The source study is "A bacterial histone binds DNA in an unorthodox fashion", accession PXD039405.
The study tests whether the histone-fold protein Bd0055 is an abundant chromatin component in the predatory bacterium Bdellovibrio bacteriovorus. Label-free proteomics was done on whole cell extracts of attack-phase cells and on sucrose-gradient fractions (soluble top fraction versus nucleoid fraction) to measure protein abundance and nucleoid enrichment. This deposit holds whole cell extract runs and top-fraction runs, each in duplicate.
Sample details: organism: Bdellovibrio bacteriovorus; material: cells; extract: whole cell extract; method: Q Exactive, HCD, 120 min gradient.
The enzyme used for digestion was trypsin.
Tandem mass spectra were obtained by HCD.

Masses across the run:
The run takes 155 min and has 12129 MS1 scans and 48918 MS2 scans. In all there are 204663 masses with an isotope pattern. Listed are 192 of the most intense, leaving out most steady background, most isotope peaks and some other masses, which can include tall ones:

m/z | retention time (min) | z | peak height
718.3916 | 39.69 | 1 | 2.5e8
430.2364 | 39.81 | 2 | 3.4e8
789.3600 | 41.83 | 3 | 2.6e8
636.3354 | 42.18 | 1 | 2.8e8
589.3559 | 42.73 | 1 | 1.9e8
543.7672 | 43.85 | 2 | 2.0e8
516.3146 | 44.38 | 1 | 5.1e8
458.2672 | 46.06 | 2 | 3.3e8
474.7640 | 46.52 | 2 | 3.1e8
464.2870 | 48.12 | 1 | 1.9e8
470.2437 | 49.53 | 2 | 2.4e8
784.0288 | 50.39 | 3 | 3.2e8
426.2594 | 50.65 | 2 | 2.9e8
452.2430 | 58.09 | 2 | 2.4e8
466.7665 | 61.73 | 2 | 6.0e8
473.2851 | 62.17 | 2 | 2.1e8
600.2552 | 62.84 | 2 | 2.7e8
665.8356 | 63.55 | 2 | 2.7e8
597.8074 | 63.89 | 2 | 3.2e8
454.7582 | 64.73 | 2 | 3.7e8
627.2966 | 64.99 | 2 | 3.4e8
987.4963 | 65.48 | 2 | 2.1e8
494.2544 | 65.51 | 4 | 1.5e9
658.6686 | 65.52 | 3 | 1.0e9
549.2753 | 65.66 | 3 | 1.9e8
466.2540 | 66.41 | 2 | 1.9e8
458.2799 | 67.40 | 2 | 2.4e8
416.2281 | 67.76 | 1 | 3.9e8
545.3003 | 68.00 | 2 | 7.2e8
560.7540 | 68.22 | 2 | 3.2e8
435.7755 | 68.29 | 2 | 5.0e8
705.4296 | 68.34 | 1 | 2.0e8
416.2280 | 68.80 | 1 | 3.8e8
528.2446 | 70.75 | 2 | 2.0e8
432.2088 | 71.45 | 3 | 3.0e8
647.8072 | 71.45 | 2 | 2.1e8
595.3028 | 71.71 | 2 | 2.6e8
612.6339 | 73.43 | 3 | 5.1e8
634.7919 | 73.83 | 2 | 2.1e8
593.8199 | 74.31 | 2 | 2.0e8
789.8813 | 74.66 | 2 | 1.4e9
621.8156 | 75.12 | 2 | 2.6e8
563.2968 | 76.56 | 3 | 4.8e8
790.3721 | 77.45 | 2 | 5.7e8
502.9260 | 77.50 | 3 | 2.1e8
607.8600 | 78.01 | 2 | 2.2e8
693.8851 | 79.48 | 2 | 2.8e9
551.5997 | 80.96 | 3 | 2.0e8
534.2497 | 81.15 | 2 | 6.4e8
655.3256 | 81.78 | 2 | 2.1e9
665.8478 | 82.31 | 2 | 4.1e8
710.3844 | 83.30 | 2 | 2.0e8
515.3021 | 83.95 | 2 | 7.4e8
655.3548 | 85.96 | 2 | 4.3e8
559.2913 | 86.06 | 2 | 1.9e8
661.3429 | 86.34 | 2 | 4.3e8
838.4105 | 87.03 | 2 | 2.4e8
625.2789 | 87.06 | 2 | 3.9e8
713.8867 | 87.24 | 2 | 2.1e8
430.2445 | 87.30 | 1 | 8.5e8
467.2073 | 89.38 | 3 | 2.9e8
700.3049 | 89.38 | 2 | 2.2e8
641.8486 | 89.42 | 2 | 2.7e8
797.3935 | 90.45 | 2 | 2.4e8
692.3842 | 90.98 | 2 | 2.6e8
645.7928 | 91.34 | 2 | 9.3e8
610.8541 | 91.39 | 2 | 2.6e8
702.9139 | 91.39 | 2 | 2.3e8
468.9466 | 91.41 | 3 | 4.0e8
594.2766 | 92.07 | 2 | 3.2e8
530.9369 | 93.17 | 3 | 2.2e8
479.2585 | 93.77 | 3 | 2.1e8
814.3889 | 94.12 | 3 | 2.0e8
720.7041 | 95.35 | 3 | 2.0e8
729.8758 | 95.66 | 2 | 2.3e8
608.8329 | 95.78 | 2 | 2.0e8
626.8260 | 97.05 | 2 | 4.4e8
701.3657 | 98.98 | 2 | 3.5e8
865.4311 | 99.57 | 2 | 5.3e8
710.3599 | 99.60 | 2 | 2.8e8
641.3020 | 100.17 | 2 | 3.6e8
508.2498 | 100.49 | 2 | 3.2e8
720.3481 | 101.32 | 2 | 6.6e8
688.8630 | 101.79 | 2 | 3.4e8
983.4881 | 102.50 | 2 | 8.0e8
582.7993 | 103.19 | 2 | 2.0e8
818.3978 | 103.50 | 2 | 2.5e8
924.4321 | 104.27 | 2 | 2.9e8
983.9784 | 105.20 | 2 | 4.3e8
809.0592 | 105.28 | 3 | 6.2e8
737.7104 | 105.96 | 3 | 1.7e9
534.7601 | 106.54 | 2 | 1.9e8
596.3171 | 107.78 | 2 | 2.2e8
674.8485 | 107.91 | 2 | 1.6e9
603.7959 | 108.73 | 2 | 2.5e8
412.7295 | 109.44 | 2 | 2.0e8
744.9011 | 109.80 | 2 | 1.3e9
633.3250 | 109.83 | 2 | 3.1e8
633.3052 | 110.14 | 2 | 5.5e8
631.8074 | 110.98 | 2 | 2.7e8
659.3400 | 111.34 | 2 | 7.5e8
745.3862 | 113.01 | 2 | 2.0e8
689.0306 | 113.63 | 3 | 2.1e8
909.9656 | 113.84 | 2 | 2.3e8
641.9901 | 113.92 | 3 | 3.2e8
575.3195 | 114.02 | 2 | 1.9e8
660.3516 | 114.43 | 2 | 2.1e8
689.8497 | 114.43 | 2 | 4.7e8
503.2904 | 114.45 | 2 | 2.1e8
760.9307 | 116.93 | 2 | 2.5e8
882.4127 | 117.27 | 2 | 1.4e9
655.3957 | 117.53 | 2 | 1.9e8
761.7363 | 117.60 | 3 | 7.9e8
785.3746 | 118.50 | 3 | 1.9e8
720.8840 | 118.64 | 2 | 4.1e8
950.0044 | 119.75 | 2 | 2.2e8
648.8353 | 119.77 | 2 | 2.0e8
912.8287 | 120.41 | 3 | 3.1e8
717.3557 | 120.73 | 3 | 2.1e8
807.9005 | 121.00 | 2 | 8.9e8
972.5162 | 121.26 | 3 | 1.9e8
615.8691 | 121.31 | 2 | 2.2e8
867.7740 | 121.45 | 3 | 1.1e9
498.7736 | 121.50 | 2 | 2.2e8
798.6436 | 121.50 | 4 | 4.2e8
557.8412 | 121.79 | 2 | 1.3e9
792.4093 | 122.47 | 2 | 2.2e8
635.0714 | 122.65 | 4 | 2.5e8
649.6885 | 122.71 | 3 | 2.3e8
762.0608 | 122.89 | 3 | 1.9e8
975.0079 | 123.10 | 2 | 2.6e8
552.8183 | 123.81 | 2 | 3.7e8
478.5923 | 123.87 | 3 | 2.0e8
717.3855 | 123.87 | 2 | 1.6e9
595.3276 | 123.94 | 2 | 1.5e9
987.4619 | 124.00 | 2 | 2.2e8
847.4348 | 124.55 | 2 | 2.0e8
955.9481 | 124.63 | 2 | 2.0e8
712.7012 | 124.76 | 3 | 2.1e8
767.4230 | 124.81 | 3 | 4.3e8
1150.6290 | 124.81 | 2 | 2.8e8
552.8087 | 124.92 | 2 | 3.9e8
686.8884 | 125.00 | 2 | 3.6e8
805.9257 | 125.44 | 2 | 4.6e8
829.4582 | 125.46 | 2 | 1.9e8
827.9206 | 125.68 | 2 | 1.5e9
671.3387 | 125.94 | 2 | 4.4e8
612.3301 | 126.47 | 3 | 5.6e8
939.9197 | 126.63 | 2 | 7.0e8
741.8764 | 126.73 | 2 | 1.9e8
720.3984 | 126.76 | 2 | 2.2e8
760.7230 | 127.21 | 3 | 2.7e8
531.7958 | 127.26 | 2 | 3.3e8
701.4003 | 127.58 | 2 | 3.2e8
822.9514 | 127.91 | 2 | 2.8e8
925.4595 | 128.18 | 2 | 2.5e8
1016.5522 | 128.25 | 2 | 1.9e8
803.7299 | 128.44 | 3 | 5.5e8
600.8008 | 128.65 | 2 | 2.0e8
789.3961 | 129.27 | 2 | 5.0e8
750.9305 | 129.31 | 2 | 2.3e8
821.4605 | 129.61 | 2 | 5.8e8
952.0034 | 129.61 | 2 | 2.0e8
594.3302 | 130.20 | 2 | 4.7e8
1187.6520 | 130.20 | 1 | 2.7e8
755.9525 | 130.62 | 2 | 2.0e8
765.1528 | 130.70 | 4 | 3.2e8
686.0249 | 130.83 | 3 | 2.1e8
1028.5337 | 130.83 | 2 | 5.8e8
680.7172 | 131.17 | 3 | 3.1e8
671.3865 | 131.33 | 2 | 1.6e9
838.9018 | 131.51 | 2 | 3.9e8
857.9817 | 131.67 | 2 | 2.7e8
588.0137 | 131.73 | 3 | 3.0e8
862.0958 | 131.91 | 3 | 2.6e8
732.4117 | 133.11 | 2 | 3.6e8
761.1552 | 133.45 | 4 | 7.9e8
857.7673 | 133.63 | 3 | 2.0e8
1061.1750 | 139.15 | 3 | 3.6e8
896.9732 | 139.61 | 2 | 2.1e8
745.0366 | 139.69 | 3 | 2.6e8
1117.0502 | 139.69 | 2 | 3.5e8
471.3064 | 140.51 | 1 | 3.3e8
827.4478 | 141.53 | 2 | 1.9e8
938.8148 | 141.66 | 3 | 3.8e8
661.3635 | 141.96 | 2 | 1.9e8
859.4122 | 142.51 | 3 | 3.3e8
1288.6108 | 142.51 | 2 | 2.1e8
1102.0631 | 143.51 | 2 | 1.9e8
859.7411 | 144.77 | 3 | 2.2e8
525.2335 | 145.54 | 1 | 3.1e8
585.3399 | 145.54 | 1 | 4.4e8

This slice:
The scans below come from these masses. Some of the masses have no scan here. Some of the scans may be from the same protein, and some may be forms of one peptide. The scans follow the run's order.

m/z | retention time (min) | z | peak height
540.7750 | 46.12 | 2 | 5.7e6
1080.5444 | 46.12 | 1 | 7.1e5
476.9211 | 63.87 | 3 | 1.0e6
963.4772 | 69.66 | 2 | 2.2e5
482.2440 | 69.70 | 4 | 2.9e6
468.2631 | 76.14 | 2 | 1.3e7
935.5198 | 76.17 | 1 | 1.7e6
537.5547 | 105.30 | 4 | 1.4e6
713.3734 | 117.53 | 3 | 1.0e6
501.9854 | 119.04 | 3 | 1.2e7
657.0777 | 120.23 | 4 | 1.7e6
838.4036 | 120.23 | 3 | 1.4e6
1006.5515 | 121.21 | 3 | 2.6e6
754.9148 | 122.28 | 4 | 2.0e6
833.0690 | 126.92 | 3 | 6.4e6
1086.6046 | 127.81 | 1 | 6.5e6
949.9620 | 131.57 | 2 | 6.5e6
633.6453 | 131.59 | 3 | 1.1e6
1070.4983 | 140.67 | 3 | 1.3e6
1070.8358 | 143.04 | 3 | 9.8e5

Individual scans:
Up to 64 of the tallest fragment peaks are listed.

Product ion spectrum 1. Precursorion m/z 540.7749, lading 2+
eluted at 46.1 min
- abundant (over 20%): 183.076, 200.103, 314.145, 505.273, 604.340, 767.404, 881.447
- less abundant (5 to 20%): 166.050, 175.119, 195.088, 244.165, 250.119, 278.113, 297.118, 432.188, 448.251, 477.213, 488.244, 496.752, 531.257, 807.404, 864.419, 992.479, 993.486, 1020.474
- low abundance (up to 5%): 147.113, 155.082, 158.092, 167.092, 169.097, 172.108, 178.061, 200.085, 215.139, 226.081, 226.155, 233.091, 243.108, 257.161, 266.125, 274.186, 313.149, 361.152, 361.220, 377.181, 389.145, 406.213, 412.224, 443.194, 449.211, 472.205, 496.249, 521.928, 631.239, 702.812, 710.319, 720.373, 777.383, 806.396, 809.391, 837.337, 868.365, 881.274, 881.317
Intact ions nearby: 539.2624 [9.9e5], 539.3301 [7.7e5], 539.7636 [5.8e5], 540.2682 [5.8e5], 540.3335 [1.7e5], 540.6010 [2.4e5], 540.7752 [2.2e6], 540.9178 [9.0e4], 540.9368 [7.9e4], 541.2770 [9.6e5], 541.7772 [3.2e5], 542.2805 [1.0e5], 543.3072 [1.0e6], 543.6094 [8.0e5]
Suggested sequence: AQNYVGSSVR [0.99]
Peak identities: 158.092 is y1-NH3 | 172.108 is a2 | 175.119 is y1 | 183.076 is b2-NH3 | 200.103 is b2 | 243.108 is int. QN | 250.119 is int. NY-CO | 257.161 is y2-NH3 | 274.186 is y2 | 278.113 is int. NY | 297.118 is b3-NH3 | 314.145 is b3 | 361.220 is y3 | 377.181 is int. NYV | 448.251 is y4 | 449.211 is a4 | 477.213 is b4 | 488.244 is y5-NH3 | 496.249 is y9-H2O++ | 505.273 is y5 | 604.340 is y6 | 767.404 is y7 | 864.419 is y8-NH3 | 881.447 is y8 | 992.479 is y9-NH3

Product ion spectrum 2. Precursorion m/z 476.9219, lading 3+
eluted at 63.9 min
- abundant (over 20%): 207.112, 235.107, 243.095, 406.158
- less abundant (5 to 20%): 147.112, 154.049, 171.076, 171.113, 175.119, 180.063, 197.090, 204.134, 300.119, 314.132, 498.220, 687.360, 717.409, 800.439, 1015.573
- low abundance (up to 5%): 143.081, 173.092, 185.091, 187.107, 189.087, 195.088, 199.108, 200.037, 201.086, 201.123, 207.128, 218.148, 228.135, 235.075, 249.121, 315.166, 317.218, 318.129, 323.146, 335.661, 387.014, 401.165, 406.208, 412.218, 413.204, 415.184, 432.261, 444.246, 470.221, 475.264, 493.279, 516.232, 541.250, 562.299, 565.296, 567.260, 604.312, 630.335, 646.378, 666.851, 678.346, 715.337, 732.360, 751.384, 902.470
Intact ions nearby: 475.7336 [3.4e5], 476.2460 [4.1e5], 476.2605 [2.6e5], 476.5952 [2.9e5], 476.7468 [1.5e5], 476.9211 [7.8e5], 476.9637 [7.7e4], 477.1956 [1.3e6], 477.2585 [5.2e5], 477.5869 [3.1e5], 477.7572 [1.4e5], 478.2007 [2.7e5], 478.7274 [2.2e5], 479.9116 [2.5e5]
Suggested sequence: PTSETIIGHQFAK [0.90]
Peak identities: 147.112 is y1 | 171.113 is a2 | 199.108 is b2 | 201.123 is y2-NH3 | 218.148 is y2 | 415.184 is b4 | 475.264 is y4-H2O | 493.279 is y4 | 498.220 is b5-H2O | 516.232 is b5 | 630.335 is y5 | 687.360 is y6 | 800.439 is y7

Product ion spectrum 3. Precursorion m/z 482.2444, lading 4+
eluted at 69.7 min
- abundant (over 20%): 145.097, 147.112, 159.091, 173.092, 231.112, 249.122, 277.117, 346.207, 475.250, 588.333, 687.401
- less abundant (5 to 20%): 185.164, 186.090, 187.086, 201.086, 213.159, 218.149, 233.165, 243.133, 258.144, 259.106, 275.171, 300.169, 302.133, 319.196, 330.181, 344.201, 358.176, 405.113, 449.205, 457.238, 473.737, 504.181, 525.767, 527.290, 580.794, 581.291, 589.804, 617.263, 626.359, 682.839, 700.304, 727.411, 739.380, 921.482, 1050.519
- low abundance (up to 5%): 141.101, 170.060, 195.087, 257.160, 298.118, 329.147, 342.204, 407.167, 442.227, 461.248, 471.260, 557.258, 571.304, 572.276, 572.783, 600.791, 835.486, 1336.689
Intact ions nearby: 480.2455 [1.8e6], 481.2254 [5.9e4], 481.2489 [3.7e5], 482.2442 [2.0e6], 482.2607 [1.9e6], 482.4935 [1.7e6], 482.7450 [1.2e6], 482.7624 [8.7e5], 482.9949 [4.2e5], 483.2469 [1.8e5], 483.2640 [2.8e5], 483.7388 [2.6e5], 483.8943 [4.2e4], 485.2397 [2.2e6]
Suggested sequence: TAEFLWQEGHTVHATAK [0.99]
Peak identities: 145.097 is a2 | 147.112 is y1 | 159.091 is immonium W | 173.092 is b2 | 218.149 is y2 | 302.133 is b3 | 319.196 is y3 | 449.205 is b4 | 461.248 is y9++ | 525.767 is y10++ | 527.290 is y5 | 580.794 is y11-H2O++ | 581.291 is y11-NH3++ | 589.804 is y11++ | 626.359 is y6 | 682.839 is y12++ | 727.411 is y7 | 739.380 is y13++ | 921.482 is y9 | 1050.519 is y10

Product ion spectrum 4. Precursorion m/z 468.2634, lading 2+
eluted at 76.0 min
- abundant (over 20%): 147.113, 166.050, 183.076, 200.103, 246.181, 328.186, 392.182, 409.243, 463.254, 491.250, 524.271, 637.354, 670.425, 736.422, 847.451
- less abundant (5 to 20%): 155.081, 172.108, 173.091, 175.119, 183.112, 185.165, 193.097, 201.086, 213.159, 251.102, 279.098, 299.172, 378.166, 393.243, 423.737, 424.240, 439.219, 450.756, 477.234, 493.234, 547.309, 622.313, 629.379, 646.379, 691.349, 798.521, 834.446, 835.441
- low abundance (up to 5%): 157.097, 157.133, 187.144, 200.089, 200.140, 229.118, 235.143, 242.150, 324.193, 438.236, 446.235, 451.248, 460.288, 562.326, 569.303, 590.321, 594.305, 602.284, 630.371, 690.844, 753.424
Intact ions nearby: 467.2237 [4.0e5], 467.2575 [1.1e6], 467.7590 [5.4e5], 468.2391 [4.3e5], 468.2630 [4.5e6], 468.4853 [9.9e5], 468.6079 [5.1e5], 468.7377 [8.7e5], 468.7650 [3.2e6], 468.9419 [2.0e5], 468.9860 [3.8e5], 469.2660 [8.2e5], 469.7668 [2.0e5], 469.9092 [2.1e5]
Suggested sequence: AQVLDYVK [0.99]
Peak identities: 147.113 is y1 | 172.108 is a2 | 183.076 is b2-NH3 | 185.165 is int. VL-CO | 200.103 is b2 | 213.159 is int. VL | 229.118 is int. LD | 246.181 is y2 | 251.102 is int. DY-CO | 279.098 is int. DY | 299.172 is b3 | 328.186 is int. VLD | 378.166 is int. DYV | 392.182 is int. LDY | 409.243 is y3 | 423.737 is y7-H2O++ | 491.250 is int. VLDY | 524.271 is y4 | 637.354 is y5 | 736.422 is y6 | 847.451 is y7-NH3

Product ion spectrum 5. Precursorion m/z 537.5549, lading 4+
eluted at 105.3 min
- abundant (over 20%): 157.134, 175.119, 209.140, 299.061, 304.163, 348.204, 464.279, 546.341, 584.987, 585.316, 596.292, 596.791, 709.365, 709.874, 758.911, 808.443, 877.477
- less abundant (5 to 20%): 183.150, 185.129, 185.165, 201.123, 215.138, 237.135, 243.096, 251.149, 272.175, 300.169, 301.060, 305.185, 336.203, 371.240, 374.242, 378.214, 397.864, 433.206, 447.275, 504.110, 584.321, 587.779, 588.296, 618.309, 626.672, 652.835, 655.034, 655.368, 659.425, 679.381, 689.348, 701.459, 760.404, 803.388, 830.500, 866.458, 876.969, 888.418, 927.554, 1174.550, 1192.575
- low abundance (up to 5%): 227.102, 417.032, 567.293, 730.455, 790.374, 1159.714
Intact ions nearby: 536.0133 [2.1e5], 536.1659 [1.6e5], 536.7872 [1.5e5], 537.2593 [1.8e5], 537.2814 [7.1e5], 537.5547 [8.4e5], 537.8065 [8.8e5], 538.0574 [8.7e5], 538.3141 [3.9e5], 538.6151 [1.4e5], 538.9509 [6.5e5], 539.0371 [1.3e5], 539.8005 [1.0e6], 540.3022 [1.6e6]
Suggested sequence: LAPLHVVIIPIYRNDEER [0.99]
Peak identities: 157.134 is a2 | 175.119 is y1 | 185.129 is b2 | 209.140 is int. HV-CO | 237.135 is int. HV | 251.149 is int. LH | 304.163 is y2 | 336.203 is int. HVV | 348.204 is int. PLH | 397.864 is y9+++ | 433.206 is y3 | 447.275 is int. PLHV | 546.341 is int. PLHVV | 584.987 is y14+++ | 587.779 is y9-NH3++ | 596.292 is y9++ | 596.791 is y9++ M+1 | 652.835 is y10++ | 655.034 is y16+++ | 659.425 is int. PLHVVI | 709.365 is y11++ | 709.874 is y11++ M+1 | 730.455 is b7 | 758.911 is y12++ | 808.443 is y13++ | 876.969 is y14++ | 877.477 is y14++ M+1 | 1174.550 is y9-NH3
Probably co-isolated: FPEAVLLSAK, charge 2, m/z 537.81; its peaks: 305.185 is y3 | 701.459 is y7 | 830.500 is y8 | 927.554 is y9

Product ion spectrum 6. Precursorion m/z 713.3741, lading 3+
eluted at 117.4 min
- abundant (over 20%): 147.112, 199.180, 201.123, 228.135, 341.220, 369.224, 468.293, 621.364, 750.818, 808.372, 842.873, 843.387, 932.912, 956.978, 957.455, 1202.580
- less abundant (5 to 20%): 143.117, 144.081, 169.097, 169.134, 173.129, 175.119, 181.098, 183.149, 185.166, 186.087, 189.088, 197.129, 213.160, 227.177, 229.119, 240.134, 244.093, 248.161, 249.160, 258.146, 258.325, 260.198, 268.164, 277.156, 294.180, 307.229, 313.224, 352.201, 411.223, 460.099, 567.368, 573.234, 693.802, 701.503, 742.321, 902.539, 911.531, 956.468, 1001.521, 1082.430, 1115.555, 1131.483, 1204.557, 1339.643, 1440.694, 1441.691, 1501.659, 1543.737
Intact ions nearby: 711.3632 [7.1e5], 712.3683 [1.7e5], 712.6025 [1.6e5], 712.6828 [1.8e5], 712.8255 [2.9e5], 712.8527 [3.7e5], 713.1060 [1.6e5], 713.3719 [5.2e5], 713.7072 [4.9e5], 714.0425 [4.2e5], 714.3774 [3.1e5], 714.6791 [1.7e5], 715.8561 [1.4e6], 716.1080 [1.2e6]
Suggested sequence: LIGGLIMTHSDDNGFVVPPR [0.99]
Peak identities: 175.119 is y1 | 199.180 is a2 | 227.177 is b2 | 228.135 is int. IGG | 294.180 is int. VPP | 313.224 is a4 | 341.220 is b4 | 352.201 is y3-NH3 | 369.224 is y3 | 468.293 is y4 | 567.368 is y5 | 956.468 is y18++ | 1115.555 is y10 | 1202.580 is y11 | 1339.643 is y12 | 1440.694 is y13 | 1441.691 is y13 M+1

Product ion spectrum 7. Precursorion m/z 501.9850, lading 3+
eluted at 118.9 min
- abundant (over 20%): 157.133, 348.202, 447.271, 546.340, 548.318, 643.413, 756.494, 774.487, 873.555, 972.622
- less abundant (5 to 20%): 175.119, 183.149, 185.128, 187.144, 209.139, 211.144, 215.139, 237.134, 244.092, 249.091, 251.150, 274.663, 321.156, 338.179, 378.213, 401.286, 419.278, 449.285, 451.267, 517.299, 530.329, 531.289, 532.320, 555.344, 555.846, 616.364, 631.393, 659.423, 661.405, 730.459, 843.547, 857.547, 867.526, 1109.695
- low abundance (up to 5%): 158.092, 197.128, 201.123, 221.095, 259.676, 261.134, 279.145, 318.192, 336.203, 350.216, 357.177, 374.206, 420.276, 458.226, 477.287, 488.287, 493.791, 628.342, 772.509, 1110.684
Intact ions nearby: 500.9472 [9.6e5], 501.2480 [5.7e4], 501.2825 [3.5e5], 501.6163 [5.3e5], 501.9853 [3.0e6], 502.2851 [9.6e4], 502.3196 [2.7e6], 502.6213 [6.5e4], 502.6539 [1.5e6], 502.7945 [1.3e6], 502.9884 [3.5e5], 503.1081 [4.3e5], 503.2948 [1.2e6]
Relative to scan 5, the neutral mass is about 643.26 Da lighter. The peaks in common include that scan's b2, b7 and y1. Moved by the same mass, divided by the ion's charge: scan 5's y9++ to 274.663 (y4++ here), y14++ to 555.344 (y9++ here).
Suggested sequence: LAPLHVVIIPIYR [0.70]; or IAPLHVVIIPIYR [0.25]
Peak identities, assuming the first: 157.133 is a2 | 158.092 is y1-NH3 | 175.119 is y1 | 183.149 is int. PL-CO | 185.128 is b2 | 209.139 is int. HV-CO | 211.144 is int. PL | 237.134 is int. HV | 251.150 is int. LH | 274.663 is y4++ | 321.156 is y2-NH3 | 336.203 is int. HVV | 338.179 is y2 | 348.202 is int. PLH | 350.216 is int. LHV | 374.206 is int. PIY | 447.271 is int. PLHV | 449.285 is int. LHVV | 451.267 is y3 | 531.289 is y4-NH3 | 532.320 is b5 | 546.340 is int. PLHVV | 548.318 is y4 | 555.344 is y9++ | 555.846 is y9++ M+1 | 631.393 is b6 | 659.423 is int. PLHVVI | 661.405 is y5 | 730.459 is b7 | 774.487 is y6 | 843.547 is b8 | 873.555 is y7 | 972.622 is y8
Probably co-isolated: M[Oxidation]TLLELIR, charge 2, m/z 502.79; its peaks: 249.091 is b2 | 401.286 is y3 | 530.329 is y4 | 643.413 is y5 | 756.494 is y6 | 857.547 is y7

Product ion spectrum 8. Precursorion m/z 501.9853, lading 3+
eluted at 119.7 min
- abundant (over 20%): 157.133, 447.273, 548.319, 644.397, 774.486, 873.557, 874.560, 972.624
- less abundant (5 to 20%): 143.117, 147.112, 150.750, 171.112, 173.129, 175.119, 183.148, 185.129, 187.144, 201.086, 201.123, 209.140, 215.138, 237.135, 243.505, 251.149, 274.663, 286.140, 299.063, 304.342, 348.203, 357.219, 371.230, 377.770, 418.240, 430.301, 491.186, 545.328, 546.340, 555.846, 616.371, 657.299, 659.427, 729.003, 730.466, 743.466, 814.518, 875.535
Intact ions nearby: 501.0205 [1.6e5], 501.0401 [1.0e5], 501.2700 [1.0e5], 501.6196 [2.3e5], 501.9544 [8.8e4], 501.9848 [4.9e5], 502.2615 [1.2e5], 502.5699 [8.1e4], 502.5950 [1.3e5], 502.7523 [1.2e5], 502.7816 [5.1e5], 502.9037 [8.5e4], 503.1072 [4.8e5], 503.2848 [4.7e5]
Relative to scan 5, this peptide measures about 643.26 Da lighter. Recurring here: scan 5's b2, b7 and y1. Moved by the same mass, divided by the ion's charge: that scan's y9++ to 274.663 (y4++ here).
Suggested sequence: LAPLHVVIIPIYR [0.70]; or IAPLHVVIIPIYR [0.25]
Peak identities, assuming the first: 157.133 is a2 | 175.119 is y1 | 185.129 is b2 | 274.663 is y4++ | 348.203 is int. PLH | 447.273 is int. PLHV | 546.340 is int. PLHVV | 548.319 is y4 | 659.427 is int. PLHVVI | 730.466 is b7 | 774.486 is y6 | 873.557 is y7 | 874.560 is y7 M+1 | 972.624 is y8

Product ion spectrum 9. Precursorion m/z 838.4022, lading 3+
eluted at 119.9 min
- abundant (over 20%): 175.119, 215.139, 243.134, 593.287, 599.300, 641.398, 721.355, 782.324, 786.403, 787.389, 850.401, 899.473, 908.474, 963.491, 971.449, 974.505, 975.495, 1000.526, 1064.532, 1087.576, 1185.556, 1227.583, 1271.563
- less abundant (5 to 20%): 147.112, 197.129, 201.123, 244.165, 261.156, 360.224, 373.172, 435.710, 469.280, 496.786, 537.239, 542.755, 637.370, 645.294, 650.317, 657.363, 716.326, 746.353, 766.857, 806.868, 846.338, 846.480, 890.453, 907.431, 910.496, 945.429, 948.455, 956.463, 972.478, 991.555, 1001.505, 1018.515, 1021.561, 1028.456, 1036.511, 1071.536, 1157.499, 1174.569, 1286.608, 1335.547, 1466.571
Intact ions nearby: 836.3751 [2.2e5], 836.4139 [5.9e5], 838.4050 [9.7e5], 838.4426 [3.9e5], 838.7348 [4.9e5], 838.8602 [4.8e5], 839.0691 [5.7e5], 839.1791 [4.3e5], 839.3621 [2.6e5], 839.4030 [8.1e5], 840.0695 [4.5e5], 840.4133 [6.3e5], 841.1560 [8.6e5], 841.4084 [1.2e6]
Suggested sequence: TPDERFPGAVDTYTIEALM[Oxidation]QDK [0.99]
Peak identities: 147.112 is y1 | 373.172 is y3-NH3 | 537.239 is y4 | 593.287 is b11++ | 650.317 is y5 | 657.363 is y6-CH4SO | 716.326 is b13-H2O++ | 721.355 is y6 | 746.353 is b6 | 766.857 is b14-H2O++ | 786.403 is y7-CH4SO | 850.401 is y7 | 963.491 is y8 | 971.449 is b9 | 1064.532 is y9 | 1185.556 is b11 | 1227.583 is y10 | 1286.608 is b12

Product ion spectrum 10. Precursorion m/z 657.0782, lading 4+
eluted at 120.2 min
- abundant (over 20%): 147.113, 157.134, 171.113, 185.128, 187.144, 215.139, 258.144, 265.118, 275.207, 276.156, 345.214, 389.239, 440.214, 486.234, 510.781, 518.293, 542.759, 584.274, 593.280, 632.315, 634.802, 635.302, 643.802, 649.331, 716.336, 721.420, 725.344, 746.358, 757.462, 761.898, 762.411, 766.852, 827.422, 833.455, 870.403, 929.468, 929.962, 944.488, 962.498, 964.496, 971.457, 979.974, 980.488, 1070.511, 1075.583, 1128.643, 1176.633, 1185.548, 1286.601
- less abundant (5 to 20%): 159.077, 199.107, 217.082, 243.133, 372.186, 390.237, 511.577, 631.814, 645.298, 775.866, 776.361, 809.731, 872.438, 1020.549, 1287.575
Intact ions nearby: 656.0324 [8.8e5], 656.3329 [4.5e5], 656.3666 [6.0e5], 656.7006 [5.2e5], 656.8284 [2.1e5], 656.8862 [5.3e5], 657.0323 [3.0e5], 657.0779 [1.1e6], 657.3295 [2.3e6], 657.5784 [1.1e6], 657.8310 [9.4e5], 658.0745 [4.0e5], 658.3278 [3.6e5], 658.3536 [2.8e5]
Against scan 9, this peptide measures about 112.10 Da heavier. The peaks in common include that scan's b6, b9, b11, b11++, b12 and y1. Moved by the same mass: scan 9's y4 to 649.331 (y5 here), y5 to 762.411 (y6 here), y6 to 833.455 (y7 here), y7 to 962.498 (y8 here), y8 to 1075.583 (y9 here).
Suggested sequence: TPDERFPGAVDTYTIEALMQDKK [0.99]
Peak identities: 147.113 is y1 | 157.134 is int. AL-CO | 171.113 is a2 | 185.128 is int. AL | 187.144 is int. TI-CO | 199.107 is b2 | 215.139 is int. TI | 217.082 is int. DT | 243.133 is int. IE | 265.118 is int. TY | 275.207 is y2 | 372.186 is int. QDK | 390.237 is y3 | 440.214 is int. PGAVD | 486.234 is b9++ | 518.293 is y4 | 584.274 is b11-H2O++ | 593.280 is b11++ | 631.814 is y22++++ | 632.315 is y5-NH3 | 634.802 is b12-H2O++ | 635.302 is b12-NH3++ | 643.802 is b12++ | 645.298 is int. PDERF | 649.331 is y5 | 716.336 is b13-H2O++ | 725.344 is b13++ | 746.358 is b6 | 762.411 is y6 | 766.852 is b14-H2O++ | 775.866 is b14++ | 776.361 is b14++ M+1 | 809.731 is y21+++ | 833.455 is y7 | 944.488 is y8-H2O | 962.498 is y8 | 971.457 is b9 | 979.974 is b18-H2O++ | 980.488 is b18-NH3++ | 1070.511 is b10 | 1075.583 is y9 | 1176.633 is y10 | 1185.548 is b11 | 1286.601 is b12

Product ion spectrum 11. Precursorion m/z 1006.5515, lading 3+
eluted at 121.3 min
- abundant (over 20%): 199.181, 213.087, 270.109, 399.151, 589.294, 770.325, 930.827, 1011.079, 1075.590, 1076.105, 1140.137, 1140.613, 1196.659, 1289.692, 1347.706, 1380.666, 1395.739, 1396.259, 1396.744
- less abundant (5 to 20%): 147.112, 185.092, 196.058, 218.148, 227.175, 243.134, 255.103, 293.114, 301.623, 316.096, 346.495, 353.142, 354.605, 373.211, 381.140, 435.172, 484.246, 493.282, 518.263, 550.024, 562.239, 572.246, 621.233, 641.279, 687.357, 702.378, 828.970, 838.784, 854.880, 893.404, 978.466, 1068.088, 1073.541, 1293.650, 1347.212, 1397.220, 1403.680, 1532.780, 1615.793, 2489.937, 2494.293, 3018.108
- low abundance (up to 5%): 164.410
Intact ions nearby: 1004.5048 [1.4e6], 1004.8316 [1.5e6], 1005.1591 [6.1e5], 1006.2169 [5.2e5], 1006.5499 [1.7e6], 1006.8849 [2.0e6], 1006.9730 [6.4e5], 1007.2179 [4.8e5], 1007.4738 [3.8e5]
Suggested sequence: LIPDGELEEPLIIRPTSETIIGHQFAK via the M+1 peak [0.90]
Peak identities: 147.112 is y1 | 199.181 is a2 | 218.148 is y2 | 227.175 is b2 | 270.109 is int. PDG | 399.151 is int. PDGE | 493.282 is y4 | 641.279 is int. PDGELE | 687.357 is y6 | 930.827 is y25+++ | 978.466 is b9-H2O | 1011.079 is y18++ | 1075.590 is y19++ | 1140.137 is y20++ | 1196.659 is y21++ | 1289.692 is y23++ | 1347.212 is y24++ | 1347.706 is y24++ M+1 | 1395.739 is y25++

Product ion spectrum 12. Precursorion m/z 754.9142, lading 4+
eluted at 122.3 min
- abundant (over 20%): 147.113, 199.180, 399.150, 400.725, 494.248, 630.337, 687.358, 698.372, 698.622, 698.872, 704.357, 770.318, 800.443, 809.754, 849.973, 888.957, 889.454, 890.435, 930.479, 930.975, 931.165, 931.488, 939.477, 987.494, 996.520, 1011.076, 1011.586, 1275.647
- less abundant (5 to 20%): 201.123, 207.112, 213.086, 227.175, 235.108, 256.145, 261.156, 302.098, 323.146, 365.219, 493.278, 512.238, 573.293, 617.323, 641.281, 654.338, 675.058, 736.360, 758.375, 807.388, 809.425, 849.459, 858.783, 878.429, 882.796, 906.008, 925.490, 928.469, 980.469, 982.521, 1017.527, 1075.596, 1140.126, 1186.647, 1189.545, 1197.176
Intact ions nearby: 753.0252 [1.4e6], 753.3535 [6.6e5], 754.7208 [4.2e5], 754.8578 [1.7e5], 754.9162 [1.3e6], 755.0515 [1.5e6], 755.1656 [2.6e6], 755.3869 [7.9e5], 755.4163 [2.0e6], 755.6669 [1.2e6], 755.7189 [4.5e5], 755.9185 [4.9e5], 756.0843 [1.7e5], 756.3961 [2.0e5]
Relative to scan 2, this peptide measures about 1587.88 Da heavier. Recurring here: that scan's y1, y4, y5, y6 and y7.
Suggested sequence: LIPDGELEEPLIIRPTSETIIGHQFAK [0.90]
Peak identities: 147.113 is y1 | 199.180 is a2 | 201.123 is y2-NH3 | 227.175 is b2 | 302.098 is int. DGE | 323.146 is int. GHQ | 365.219 is y3 | 399.150 is int. PDGE | 400.725 is y7++ | 493.278 is y4 | 512.238 is int. PDGEL | 630.337 is y5 | 641.281 is int. PDGELE | 687.358 is y6 | 698.372 is y25++++ | 698.622 is y25++++ M+1 | 698.872 is y25++++ M+2 | 800.443 is y7 | 906.008 is y16++ | 1011.076 is y18++ | 1011.586 is y18++ M+1 | 1075.596 is y19++ | 1140.126 is y20++

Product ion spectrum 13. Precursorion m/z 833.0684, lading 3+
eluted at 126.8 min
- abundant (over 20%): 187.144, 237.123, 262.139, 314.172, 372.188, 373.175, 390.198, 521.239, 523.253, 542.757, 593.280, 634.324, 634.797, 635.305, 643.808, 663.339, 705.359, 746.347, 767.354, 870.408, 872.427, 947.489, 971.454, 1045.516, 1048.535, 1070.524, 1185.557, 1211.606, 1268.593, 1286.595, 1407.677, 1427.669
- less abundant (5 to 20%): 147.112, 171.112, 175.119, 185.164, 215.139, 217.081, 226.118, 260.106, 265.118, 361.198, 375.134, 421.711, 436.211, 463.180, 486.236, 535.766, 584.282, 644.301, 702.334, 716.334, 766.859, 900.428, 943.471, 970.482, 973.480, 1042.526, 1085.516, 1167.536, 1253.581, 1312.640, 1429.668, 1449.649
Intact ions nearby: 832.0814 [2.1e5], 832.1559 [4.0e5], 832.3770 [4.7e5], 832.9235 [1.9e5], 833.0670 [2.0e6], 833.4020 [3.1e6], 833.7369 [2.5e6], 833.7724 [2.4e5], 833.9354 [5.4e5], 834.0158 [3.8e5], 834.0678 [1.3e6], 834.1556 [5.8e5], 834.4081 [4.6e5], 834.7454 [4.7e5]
Against scan 9, the neutral mass is about 16.00 Da lighter. The peaks in common include scan 9's b6, b9, b11, b11++, b12 and y1. Shifted by that mass: that scan's y4 to 521.239, y5 to 634.324, y6 to 705.359, y8 to 947.489, y9 to 1048.535.
Suggested sequence: TPDERFPGAVDTYTIEALMQDK [0.98]
Peak identities: 147.112 is y1 | 171.112 is a2 | 187.144 is int. TI-CO | 215.139 is int. TI | 217.081 is int. DT | 226.118 is int. PGA | 237.123 is int. TY-CO | 260.106 is int. MQ | 262.139 is y2 | 265.118 is int. TY | 314.172 is int. IEA | 372.188 is y3-H2O | 373.175 is y3-NH3 | 375.134 is int. MQD | 390.198 is y3 | 486.236 is b9++ | 521.239 is y4 | 535.766 is b10++ | 584.282 is b11-H2O++ | 593.280 is b11++ | 634.324 is y5 | 634.797 is b12-H2O++ | 643.808 is b12++ | 705.359 is y6 | 716.334 is b13-H2O++ | 746.347 is b6 | 766.859 is b14-H2O++ | 767.354 is b14-NH3++ | 872.427 is a8 | 900.428 is b8 | 947.489 is y8 | 971.454 is b9 | 1042.526 is a10 | 1048.535 is y9 | 1070.524 is b10 | 1167.536 is b11-H2O | 1185.557 is b11 | 1211.606 is y10 | 1268.593 is b12-H2O | 1286.595 is b12 | 1312.640 is y11 | 1427.669 is y12 | 1449.649 is b13

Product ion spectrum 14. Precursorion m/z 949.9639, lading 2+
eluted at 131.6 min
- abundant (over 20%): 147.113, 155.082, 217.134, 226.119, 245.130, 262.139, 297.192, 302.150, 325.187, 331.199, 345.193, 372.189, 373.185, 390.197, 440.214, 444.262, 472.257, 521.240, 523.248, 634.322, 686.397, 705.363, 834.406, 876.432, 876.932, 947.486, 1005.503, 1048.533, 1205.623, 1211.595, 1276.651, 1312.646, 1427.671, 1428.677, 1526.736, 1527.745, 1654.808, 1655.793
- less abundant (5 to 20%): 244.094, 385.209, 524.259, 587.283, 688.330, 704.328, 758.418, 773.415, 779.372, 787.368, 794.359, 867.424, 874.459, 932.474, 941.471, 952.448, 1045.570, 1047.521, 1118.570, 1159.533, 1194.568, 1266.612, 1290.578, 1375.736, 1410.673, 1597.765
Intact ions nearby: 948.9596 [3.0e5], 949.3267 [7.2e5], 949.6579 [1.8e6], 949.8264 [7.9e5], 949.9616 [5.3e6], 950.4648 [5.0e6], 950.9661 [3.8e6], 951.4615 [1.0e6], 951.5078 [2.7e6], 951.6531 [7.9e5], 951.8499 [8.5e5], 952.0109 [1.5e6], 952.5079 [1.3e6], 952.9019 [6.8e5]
Relative to scan 13, the neutral mass is about 598.27 Da lighter. The peaks in common include scan 13's y4, y5, y6, y8, y9, y10, y11 and y12. Moved by the same mass: scan 13's b8 to 302.150 (b3 here), b9 to 373.185 (b4 here), b10 to 472.257 (b5 here), b11 to 587.283 (b6 here), b12 to 688.330 (b7 here).
Suggested sequence: FPGAVDTYTIEALMQDK [0.99]
Peak identities: 147.113 is y1 | 155.082 is int. PG | 217.134 is a2 | 226.119 is int. PGA | 244.094 is int. QD | 245.130 is b2 | 262.139 is y2 | 302.150 is b3 | 325.187 is int. PGAV | 345.193 is a4 | 372.189 is y3-H2O | 373.185 is b4 | 390.197 is y3 | 440.214 is int. PGAVD | 444.262 is a5 | 472.257 is b5 | 521.240 is y4 | 587.283 is b6 | 634.322 is y5 | 688.330 is b7 | 705.363 is y6 | 834.406 is y7 | 867.424 is y16-H2O++ | 876.432 is y16++ | 876.932 is y16++ M+1 | 947.486 is y8 | 952.448 is b9 | 1047.521 is b10-H2O | 1048.533 is y9 | 1194.568 is b11 | 1211.595 is y10 | 1312.646 is y11 | 1427.671 is y12 | 1428.677 is y12 M+1 | 1526.736 is y13 | 1527.745 is y13 M+1 | 1597.765 is y14 | 1654.808 is y15

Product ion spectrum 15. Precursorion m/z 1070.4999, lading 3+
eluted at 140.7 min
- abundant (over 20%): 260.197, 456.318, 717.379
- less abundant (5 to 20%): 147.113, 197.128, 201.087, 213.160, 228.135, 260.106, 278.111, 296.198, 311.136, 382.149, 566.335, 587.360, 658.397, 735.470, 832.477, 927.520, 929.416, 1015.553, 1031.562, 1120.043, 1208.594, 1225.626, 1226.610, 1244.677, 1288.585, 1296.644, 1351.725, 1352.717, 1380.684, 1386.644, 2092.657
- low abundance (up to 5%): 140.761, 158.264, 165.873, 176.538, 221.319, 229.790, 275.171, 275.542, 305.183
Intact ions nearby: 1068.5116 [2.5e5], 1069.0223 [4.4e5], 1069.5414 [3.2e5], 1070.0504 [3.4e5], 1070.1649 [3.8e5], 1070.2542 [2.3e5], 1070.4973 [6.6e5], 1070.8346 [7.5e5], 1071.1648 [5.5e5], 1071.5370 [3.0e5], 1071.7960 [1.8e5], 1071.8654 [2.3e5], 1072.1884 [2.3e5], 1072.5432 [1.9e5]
Suggested sequence: EAQEETLQMLNVYSEFAEQYM[Oxidation]AMPVIK via the M+1 peak [0.75]; or EAQEETLQMLN[Deamidated]VYSEFAEQYM[Oxidation]AMPVIK [0.15]
Peak identities, assuming the first: 147.113 is y1 | 197.128 is int. PV | 201.087 is b2 | 213.160 is int. VI | 228.135 is int. LN | 260.106 is int. QM | 260.197 is y2 | 311.136 is b3-H2O | 456.318 is y4 | 587.360 is y5 | 658.397 is y6 | 929.416 is b8 | 1296.644 is y11 | 1386.644 is b12

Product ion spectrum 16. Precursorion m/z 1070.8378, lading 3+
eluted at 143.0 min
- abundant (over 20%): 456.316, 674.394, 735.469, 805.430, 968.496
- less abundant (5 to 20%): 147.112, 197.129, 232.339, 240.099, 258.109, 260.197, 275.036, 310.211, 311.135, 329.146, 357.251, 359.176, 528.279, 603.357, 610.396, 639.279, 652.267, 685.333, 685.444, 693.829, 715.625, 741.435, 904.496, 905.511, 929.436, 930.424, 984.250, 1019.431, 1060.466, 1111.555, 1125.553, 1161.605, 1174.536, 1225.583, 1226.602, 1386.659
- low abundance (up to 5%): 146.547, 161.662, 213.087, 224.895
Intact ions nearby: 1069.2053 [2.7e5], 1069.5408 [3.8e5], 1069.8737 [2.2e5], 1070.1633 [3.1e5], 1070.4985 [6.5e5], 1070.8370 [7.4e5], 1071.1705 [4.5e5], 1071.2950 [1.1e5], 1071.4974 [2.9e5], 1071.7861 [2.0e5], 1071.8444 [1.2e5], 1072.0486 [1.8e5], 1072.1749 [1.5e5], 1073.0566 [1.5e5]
Suggested sequence: EAQEETLQMLNVYSEFAEQYMAM[Oxidation]PVIK via the M+2 peak [0.90]
Peak identities: 147.112 is y1 | 197.129 is int. PV | 240.099 is int. QE-H2O | 258.109 is int. QE | 260.197 is y2 | 310.211 is int. PVI | 311.135 is b3-H2O | 329.146 is b3 | 359.176 is int. MLN | 456.316 is y4 | 603.357 is y5 | 610.396 is y6-CH4SO | 674.394 is y6 | 741.435 is y7-CH4SO | 805.430 is y7 | 904.496 is y8-CH4SO | 929.436 is b8 | 968.496 is y8 | 1060.466 is b9 | 1161.605 is y10-CH4SO | 1225.583 is y10 | 1386.659 is b12

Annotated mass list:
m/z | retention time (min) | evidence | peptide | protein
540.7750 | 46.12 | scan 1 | AQNYVGSSVR | proS
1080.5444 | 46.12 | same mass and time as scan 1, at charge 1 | AQNYVGSSVR | proS
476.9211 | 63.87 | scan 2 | PTSETIIGHQFAK | proS
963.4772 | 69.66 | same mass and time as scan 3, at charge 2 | TAEFLWQEGHTVHATAK | proS
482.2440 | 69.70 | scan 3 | TAEFLWQEGHTVHATAK | proS
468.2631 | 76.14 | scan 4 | AQVLDYVK | proS
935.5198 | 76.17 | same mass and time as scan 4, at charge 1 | AQVLDYVK | proS
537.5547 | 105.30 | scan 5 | LAPLHVVIIPIYRNDEER | proS
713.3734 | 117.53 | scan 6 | LIGGLIMTHSDDNGFVVPPR | proS
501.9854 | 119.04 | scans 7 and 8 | LAPLHVVIIPIYR (I or L uncertain) | proS
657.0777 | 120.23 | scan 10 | TPDERFPGAVDTYTIEALMQDKK | proS
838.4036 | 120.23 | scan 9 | TPDERFPGAVDTYTIEALM[Oxidation]QDK | proS
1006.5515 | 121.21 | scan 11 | LIPDGELEEPLIIRPTSETIIGHQFAK via the M+1 peak | proS
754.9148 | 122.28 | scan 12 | LIPDGELEEPLIIRPTSETIIGHQFAK | proS
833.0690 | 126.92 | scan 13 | TPDERFPGAVDTYTIEALMQDK | proS
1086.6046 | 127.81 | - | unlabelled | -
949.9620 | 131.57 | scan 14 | FPGAVDTYTIEALMQDK | proS
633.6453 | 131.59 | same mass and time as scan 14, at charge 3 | FPGAVDTYTIEALMQDK | proS
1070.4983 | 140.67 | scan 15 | EAQEETLQMLNVYSEFAEQYM[Oxidation]AMPVIK via the M+1 peak (uncertain) | proS
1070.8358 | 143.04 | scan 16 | EAQEETLQMLNVYSEFAEQYMAM[Oxidation]PVIK via the M+2 peak | proS

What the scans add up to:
- Scans 1, 2, 3, 4, 5, 6, 7, 8, 9, 10, 11, 12, 13, 14, 15 and 16: 12 peptides of Proline--tRNA ligase (proS, Q6MIW2). These scans cover residues 107-133, 164-207, 211-233, 276-321 and 329-338 of its 499 residues.